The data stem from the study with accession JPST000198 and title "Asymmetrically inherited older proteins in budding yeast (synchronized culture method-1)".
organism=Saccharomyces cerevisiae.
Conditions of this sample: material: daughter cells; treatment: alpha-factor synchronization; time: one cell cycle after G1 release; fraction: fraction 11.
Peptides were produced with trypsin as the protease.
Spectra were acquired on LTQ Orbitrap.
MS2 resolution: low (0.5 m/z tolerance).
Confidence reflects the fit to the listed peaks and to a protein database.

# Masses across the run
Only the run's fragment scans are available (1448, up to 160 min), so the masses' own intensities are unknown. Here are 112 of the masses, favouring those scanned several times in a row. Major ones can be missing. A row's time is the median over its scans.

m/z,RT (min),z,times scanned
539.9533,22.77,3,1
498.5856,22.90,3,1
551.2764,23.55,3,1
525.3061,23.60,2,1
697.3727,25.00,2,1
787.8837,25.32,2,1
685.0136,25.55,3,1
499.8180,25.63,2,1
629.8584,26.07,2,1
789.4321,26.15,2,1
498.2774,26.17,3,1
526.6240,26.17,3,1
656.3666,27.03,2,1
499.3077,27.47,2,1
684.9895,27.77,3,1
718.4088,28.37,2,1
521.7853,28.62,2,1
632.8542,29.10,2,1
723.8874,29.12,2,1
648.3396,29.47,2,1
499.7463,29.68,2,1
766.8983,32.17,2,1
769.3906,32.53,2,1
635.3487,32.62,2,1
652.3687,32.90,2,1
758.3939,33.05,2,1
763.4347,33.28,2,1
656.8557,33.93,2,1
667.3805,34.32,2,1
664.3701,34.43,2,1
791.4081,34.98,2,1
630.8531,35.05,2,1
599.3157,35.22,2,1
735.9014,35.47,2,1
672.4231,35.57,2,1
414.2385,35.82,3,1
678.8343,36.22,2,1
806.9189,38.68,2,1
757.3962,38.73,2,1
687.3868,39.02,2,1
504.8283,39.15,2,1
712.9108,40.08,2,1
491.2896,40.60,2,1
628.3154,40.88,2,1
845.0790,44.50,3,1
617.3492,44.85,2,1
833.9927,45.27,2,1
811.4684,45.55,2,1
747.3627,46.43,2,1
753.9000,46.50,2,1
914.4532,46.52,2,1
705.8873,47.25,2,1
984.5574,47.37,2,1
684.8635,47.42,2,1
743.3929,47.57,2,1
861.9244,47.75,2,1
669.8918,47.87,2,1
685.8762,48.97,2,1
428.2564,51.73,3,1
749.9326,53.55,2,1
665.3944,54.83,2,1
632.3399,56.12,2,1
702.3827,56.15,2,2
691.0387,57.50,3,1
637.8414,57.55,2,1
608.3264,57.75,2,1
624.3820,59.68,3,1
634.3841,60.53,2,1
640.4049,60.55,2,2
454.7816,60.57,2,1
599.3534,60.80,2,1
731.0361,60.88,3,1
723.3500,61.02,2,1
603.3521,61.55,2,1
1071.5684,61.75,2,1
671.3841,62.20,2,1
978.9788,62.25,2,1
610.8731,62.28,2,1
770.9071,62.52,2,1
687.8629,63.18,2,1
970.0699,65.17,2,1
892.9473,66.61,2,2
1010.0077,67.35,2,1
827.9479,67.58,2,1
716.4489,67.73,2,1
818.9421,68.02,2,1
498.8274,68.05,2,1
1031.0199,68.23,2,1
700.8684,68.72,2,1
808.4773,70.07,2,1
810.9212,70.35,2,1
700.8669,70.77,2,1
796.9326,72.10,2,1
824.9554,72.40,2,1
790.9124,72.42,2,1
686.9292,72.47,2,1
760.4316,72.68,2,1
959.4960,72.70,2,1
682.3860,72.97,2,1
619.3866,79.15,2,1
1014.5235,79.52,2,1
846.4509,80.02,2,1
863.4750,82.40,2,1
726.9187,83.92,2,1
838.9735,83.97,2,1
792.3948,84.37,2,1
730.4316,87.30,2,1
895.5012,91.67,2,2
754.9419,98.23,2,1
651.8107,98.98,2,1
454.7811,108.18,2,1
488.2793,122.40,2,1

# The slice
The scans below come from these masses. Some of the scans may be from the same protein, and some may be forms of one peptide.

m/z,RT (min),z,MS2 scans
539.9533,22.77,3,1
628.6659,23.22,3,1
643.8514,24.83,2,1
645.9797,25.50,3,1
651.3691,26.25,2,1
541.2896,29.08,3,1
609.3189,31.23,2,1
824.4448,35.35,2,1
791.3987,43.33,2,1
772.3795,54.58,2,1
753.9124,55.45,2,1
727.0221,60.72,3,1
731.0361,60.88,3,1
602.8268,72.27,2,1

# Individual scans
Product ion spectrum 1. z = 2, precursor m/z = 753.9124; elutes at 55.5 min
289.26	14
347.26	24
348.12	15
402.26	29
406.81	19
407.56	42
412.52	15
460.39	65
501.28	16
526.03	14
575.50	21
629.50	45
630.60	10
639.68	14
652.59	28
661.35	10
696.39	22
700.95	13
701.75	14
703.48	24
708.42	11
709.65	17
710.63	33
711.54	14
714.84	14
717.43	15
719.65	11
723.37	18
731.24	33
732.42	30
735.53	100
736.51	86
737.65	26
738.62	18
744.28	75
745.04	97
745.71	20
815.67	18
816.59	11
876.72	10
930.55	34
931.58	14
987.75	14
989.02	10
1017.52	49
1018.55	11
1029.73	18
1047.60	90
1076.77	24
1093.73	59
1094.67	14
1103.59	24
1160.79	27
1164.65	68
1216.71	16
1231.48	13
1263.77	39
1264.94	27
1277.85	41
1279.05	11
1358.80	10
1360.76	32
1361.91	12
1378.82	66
Suggested sequence: KTIFSNIQDIAEK (confident)
Source protein: Eukaryotic translation initiation factor 2 subunit beta (SUI3, P09064)
Ions assigned:
347.26: y3
460.39: y4
575.50: y5
639.68: y11(2+)
703.48: y6
745.04: parent-18(2+)
930.55: y8
931.58: y8 M+1
1017.52: y9
1018.55: y9 M+1
1047.60: b9
1160.79: b10
1164.65: y10
1277.85: y11
1360.76: b12
1361.91: b12 M+1
1378.82: y12

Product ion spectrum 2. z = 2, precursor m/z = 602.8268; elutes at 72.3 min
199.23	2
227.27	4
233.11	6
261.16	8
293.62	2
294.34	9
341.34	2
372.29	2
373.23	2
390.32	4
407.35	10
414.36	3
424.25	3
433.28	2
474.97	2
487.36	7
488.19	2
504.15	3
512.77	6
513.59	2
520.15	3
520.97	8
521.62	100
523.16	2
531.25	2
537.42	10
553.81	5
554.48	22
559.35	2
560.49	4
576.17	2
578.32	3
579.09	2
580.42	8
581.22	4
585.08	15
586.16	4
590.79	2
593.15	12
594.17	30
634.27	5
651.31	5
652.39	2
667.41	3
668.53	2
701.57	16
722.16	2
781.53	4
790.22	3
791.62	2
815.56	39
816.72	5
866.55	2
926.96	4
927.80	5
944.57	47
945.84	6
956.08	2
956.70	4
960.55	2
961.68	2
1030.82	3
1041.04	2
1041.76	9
Suggested sequence: YPENFFILR(+6) (possible); alternatively YPENFFLLR(+6) (possible)
Mass alone cannot separate the I and L versions.
Source protein: Serine/threonine-protein phosphatase PP1-2 (GLC7, P32598) (or a close relative)
Ions assigned under the best match:
233.11: a2
261.16: b2
294.34: y2
372.29: b3-18
407.35: y3
504.15: b4
521.62: y8(2+)
537.42: y4-17
554.48: y4
594.17: parent-18(2+)
634.27: b5-17
651.31: b5
652.39: b5 M+1
701.57: y5
815.56: y6
816.72: y6 M+1
944.57: y7
1041.76: y8

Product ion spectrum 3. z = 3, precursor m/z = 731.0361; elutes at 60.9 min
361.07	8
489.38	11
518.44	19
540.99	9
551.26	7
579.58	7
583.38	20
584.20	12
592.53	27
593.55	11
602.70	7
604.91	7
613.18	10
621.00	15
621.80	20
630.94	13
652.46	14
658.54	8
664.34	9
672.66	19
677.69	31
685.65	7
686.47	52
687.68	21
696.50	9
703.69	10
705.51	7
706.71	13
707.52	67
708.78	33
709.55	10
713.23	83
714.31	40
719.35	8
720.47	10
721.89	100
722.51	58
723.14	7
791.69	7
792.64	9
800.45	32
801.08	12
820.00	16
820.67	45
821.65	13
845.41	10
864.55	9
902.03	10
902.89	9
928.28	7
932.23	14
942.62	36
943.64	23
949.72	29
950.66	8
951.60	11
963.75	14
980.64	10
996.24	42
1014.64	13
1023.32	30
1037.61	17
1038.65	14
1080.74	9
Suggested sequence: K(+6)VTGMNNLSC(cam)MEIDPSAALK(+6) (confident)
Source protein: ATPase GET3 (GET3, Q12154)
Ions assigned:
540.99: y10(2+)
592.53: y6
593.55: y6 M+1
621.00: y11(2+)
621.80: b11(2+)
664.34: y12(2+)
677.69: b12-18(2+)
686.47: b12(2+)
707.52: y7
791.69: b14-18(2+)
800.45: b14(2+)
820.67: y8
821.65: y8 M+1
864.55: b8
928.28: b17(2+)
949.72: y9
950.66: y9 M+1
951.60: b9
963.75: b18(2+)
1080.74: y10

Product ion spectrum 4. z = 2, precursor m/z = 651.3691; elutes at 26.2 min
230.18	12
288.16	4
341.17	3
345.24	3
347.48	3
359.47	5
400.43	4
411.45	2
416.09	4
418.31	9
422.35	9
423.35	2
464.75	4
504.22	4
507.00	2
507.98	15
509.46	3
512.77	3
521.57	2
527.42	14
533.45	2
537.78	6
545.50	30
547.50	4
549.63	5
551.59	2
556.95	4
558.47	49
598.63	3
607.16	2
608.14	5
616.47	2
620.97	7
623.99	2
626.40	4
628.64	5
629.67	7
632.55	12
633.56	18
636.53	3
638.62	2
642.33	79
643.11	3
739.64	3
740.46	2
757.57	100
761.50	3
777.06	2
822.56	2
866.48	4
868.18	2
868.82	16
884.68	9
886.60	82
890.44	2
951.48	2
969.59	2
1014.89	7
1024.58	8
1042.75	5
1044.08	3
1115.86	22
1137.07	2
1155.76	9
Suggested sequence: SVTKEPIEASIK (confident)
Source protein: Protein ARG5,6, mitochondrial (ARG5,6, Q01217)
Ions assigned:
288.16: b3
347.48: y3
400.43: y4-18
418.31: y4
507.98: y9(2+)
527.42: b5-18
545.50: b5
547.50: y5
558.47: y10(2+)
608.14: y11(2+)
739.64: y7-18
757.57: y7
866.48: b8-18
884.68: b8
886.60: y8
1024.58: b10-18
1042.75: b10
1115.86: y10
1155.76: b11

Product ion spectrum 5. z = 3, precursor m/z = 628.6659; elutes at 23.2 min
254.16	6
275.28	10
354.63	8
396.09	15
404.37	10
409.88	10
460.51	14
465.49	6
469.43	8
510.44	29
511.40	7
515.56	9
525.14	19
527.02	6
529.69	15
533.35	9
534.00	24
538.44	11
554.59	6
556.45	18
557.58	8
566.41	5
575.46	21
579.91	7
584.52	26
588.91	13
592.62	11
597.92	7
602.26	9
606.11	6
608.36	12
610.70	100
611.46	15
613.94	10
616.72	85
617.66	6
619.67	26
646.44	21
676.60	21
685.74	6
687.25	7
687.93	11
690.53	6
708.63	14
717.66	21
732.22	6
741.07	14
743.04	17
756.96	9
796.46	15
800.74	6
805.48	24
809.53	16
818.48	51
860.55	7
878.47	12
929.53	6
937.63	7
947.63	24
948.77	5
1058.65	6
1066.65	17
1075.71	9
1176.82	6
Suggested sequence: RPQQPTTQETALEEKK (confident)
Source protein: Coronin-like protein (CRN1, Q06440)
Ions assigned:
254.16: b2
275.28: y2
404.37: y3
409.88: y7(2+)
460.51: b8-18(2+)
465.49: y8-18(2+)
469.43: b8(2+)
510.44: b4
511.40: b4 M+1
533.35: y4
534.00: b9(2+)
538.44: y9(2+)
575.46: b10-18(2+)
584.52: b10(2+)
588.91: y10(2+)
646.44: y5
676.60: b12(2+)
687.93: y12(2+)
690.53: b6-18
708.63: b6
717.66: y6
741.07: b13(2+)
796.46: b14-18(2+)
805.48: b14(2+)
809.53: b7
818.48: y7
860.55: b15-18(2+)
929.53: y8-18
937.63: b8
947.63: y8
948.77: y8 M+1
1058.65: y9-17
1066.65: b9
1075.71: y9
1176.82: y10

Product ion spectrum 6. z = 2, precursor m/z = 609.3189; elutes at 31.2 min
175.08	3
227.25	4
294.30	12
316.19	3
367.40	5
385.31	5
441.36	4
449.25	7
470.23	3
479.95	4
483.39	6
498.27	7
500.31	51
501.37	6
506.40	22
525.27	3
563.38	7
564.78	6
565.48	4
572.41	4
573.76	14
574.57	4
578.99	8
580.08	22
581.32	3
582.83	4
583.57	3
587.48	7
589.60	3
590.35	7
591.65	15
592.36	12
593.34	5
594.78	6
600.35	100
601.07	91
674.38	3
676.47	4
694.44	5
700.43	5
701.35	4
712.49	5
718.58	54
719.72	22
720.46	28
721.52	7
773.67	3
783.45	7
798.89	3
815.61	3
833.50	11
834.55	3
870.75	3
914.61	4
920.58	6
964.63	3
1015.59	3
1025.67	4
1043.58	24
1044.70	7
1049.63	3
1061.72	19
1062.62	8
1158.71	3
Suggested sequence: RPMDLSTIER (confident)
Source protein: Bromodomain-containing factor 1 (BDF1, P35817)
Ions assigned:
175.08: y1
294.30: y5-18(2+)
367.40: b3-18
385.31: b3
500.31: b4
587.48: y5-18
600.35: parent-18(2+)
718.58: y6
719.72: y6 M+1
783.45: b7-18
833.50: y7
834.55: y7 M+1
914.61: b8
964.63: y8
1015.59: a9
1025.67: b9-18
1043.58: b9
1044.70: b9 M+1
1061.72: y9
1062.62: y9 M+1

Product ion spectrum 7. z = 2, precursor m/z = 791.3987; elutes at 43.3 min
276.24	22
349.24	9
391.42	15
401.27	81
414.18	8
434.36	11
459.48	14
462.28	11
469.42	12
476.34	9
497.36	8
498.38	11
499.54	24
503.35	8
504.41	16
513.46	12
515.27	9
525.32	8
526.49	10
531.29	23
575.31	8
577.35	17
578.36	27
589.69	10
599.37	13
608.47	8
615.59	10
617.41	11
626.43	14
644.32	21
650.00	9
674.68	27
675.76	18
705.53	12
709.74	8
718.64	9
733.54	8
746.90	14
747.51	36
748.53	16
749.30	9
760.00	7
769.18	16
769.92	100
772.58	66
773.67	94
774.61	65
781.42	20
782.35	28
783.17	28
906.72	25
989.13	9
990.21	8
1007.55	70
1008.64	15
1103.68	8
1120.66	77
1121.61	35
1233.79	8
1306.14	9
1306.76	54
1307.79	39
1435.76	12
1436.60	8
Suggested sequence: FSNIITSNKWDEK (confident)
Source protein: Lysine-specific permease (LYP1, P32487)
Ions assigned:
276.24: y2
349.24: b3
401.27: y6-18(2+)
434.36: a4
462.28: b4
503.35: b9(2+)
504.41: y8(2+)
575.31: b5
577.35: y4
608.47: y10-18(2+)
617.41: y10(2+)
674.68: y11(2+)
705.53: y5
782.35: parent-18(2+)
1007.55: y8
1008.64: y8 M+1
1120.66: y9
1121.61: y9 M+1
1233.79: y10
1306.76: b11
1307.79: b11 M+1
1435.76: b12
1436.60: b12 M+1

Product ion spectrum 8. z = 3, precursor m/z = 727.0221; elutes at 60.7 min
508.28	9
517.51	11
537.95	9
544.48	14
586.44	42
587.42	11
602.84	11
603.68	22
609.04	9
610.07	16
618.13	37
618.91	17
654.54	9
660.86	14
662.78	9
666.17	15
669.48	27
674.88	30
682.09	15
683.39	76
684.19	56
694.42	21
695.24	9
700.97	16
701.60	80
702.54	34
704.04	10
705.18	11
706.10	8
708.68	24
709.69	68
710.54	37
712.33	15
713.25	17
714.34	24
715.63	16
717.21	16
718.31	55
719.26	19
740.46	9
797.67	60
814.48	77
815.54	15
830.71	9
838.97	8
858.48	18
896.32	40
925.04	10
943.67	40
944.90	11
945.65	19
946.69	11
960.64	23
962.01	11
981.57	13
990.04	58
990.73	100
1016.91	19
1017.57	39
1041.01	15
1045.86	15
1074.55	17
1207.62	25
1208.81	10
Suggested sequence: KVTGMNNLSC(cam)MEIDPSAALK (confident)
Source protein: ATPase GET3 (GET3, Q12154)
Ions assigned:
517.51: b5
537.95: y10(2+)
586.44: y6
587.42: y6 M+1
618.13: y11(2+)
683.39: b12(2+)
701.60: y7
702.54: y7 M+1
718.31: y13(2+)
797.67: b14(2+)
814.48: y8
815.54: y8 M+1
858.48: b8
925.04: b17(2+)
943.67: y9
945.65: b9
946.69: b9 M+1
960.64: b18(2+)
1074.55: y10

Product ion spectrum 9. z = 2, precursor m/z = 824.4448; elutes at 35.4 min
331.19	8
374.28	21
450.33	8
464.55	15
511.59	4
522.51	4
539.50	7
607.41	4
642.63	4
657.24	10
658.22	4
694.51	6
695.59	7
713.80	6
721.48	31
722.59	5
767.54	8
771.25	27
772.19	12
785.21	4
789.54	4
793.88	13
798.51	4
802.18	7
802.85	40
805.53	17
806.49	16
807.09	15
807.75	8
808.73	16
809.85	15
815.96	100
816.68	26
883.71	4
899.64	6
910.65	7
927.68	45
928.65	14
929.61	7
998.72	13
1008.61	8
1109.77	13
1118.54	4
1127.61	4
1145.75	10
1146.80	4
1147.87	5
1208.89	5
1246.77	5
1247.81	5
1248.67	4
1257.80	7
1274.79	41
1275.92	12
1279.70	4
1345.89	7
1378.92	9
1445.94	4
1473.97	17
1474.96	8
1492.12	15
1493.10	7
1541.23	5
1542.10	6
Suggested sequence: RIVAVTGTEAFEAQR (confident)
Source protein: Alanine--tRNA ligase, mitochondrial (ALA1, P40825)
Ions assigned:
374.28: y3
464.55: b9(2+)
511.59: a5
522.51: b5-17
539.50: b5
721.48: y6
722.59: y6 M+1
798.51: b8
899.64: a9
910.65: b9-17
927.68: b9
928.65: b9 M+1
998.72: b10
1008.61: y9
1109.77: y10
1145.75: b11
1146.80: b11 M+1
1246.77: a12
1257.80: b12-17
1274.79: b12
1275.92: b12 M+1
1279.70: y12
1345.89: b13
1378.92: y13
1445.94: a14
1473.97: b14
1492.12: y14
1493.10: y14 M+1

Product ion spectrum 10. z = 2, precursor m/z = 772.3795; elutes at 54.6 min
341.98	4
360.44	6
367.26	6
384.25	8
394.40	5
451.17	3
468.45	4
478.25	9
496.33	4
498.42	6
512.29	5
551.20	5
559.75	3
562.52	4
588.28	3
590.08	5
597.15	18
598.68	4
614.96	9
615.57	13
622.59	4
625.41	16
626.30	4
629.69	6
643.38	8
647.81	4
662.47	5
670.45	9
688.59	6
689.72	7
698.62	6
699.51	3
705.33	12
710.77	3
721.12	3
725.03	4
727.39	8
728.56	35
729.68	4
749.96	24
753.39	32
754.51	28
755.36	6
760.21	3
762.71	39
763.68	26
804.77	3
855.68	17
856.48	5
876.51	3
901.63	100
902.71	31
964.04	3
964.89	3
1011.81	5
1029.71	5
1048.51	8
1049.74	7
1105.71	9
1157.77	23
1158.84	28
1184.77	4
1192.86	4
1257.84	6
Suggested sequence: not identified

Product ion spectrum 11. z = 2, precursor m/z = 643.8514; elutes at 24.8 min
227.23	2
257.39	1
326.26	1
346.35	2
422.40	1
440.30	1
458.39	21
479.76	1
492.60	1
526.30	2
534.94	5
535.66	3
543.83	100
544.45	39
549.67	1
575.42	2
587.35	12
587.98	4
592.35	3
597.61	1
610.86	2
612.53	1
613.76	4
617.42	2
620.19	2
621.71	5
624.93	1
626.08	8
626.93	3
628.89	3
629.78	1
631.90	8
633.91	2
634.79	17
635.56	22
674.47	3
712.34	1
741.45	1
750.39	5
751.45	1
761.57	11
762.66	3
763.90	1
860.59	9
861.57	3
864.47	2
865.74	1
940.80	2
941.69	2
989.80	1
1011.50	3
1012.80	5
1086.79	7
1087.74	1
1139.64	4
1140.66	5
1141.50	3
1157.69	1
Suggested sequence: ISPEVSVNDAKK (confident)
Source protein: Peroxiredoxin DOT5 (DOT5, P40553)
Ions assigned:
526.30: b5
534.94: y10-18(2+)
543.83: y10(2+)
587.35: y11(2+)
634.79: parent-18(2+)
674.47: y6
761.57: y7
762.66: y7 M+1
860.59: y8
861.57: y8 M+1
1012.80: b10
1086.79: y10
1087.74: y10 M+1
1140.66: b11
1141.50: b11 M+1

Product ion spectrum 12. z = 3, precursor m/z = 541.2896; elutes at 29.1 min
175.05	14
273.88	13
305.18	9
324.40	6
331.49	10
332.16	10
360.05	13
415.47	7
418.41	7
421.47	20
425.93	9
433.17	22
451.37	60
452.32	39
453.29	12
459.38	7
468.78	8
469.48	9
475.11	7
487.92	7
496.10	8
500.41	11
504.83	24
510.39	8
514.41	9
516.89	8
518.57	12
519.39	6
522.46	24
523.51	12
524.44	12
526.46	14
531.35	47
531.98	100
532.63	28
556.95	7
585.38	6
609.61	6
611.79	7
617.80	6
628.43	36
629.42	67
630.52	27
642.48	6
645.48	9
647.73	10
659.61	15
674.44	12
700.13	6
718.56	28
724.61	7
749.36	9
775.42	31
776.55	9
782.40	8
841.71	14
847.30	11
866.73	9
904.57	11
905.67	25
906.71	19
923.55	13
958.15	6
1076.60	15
Suggested sequence: RFEITQEGDKITGK (confident)
Source protein: Uncharacterized protein YFR016C (YFR016C, P43597)
Ions assigned:
273.88: b4(2+) or y5(2+)
305.18: y3
324.40: b5(2+)
331.49: y6(2+)
360.05: y7(2+)
418.41: y4
433.17: b3
629.42: b5-18
630.52: b5-18 M+1
659.61: b11(2+)
718.56: y7
724.61: y13-18(2+)
775.42: b6
776.55: b6 M+1
847.30: y8
904.57: b7
1076.60: y10 or b9

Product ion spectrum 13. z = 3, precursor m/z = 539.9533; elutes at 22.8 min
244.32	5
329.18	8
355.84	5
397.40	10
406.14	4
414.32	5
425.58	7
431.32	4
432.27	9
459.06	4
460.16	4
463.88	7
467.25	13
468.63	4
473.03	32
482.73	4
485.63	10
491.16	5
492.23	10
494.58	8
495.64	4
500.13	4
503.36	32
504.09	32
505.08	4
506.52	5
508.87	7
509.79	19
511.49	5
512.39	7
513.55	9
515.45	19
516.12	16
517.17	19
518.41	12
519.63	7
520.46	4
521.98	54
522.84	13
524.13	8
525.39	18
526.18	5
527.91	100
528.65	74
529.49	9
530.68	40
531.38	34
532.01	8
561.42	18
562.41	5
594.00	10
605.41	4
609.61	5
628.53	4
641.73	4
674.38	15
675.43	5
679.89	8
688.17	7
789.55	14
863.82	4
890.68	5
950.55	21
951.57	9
Suggested sequence: RKIEGGSTDIESTPK (confident)
Source protein: Histone chaperone ASF1 (ASF1, P32447)
Ions assigned:
244.32: y2
414.32: y4-18
432.27: y4
473.03: b9(2+)
561.42: y5
562.41: y5 M+1
594.00: b11(2+)
674.38: y6
675.43: y6 M+1
688.17: b13(2+)
789.55: y7
890.68: y8

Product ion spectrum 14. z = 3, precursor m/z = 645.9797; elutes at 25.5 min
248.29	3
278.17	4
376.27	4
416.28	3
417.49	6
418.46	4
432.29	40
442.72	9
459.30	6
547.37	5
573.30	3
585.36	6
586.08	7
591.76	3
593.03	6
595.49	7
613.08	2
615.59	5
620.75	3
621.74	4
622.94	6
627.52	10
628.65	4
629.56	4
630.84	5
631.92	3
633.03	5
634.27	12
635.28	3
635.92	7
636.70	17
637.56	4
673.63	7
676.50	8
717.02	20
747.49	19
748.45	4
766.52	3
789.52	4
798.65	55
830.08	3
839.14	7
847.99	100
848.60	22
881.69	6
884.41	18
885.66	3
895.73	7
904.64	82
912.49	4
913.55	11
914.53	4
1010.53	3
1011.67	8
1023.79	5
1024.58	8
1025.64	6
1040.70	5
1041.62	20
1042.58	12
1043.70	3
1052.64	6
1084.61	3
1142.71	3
Suggested sequence: KIVYSTC(cam)SIHAEENER (confident)
Source protein: 25S rRNA (cytosine(2278)-C(5))-methyltransferase (RCM1, P53972)
Ions assigned:
442.72: y7(2+)
547.37: y4
595.49: b10(2+)
622.94: y10(2+)
673.63: y11(2+)
676.50: y5
717.02: y12(2+)
747.49: y6
748.45: y6 M+1
798.65: y13(2+)
847.99: y14(2+)
881.69: b15(2+)
884.41: y7
904.64: y15(2+)
1052.64: b9
1084.61: y9

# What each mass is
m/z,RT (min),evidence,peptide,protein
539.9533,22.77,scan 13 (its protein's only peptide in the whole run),RKIEGGSTDIESTPK,ASF1 (rests on one peptide)
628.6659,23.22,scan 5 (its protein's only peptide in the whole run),RPQQPTTQETALEEKK,CRN1 (rests on one peptide)
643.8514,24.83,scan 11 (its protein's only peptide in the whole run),ISPEVSVNDAKK,DOT5 (rests on one peptide)
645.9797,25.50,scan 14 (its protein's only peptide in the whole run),KIVYSTC(cam)SIHAEENER,RCM1 (rests on one peptide)
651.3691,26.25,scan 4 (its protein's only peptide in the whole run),SVTKEPIEASIK,"ARG5,6 (rests on one peptide)"
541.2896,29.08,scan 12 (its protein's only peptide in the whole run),RFEITQEGDKITGK,YFR016C (rests on one peptide)
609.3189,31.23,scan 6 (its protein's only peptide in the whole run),RPMDLSTIER,BDF1 (rests on one peptide)
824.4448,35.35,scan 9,RIVAVTGTEAFEAQR,ALA1
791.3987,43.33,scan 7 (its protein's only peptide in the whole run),FSNIITSNKWDEK,LYP1 (rests on one peptide)
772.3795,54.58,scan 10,not assigned,-
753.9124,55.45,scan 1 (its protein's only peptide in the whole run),KTIFSNIQDIAEK,SUI3 (rests on one peptide)
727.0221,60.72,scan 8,KVTGMNNLSC(cam)MEIDPSAALK,GET3
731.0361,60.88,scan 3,K(+6)VTGMNNLSC(cam)MEIDPSAALK(+6),GET3
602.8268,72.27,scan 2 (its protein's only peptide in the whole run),YPENFFILR(+6) (I or L uncertain),GLC7 (or a close relative) (rests on one peptide)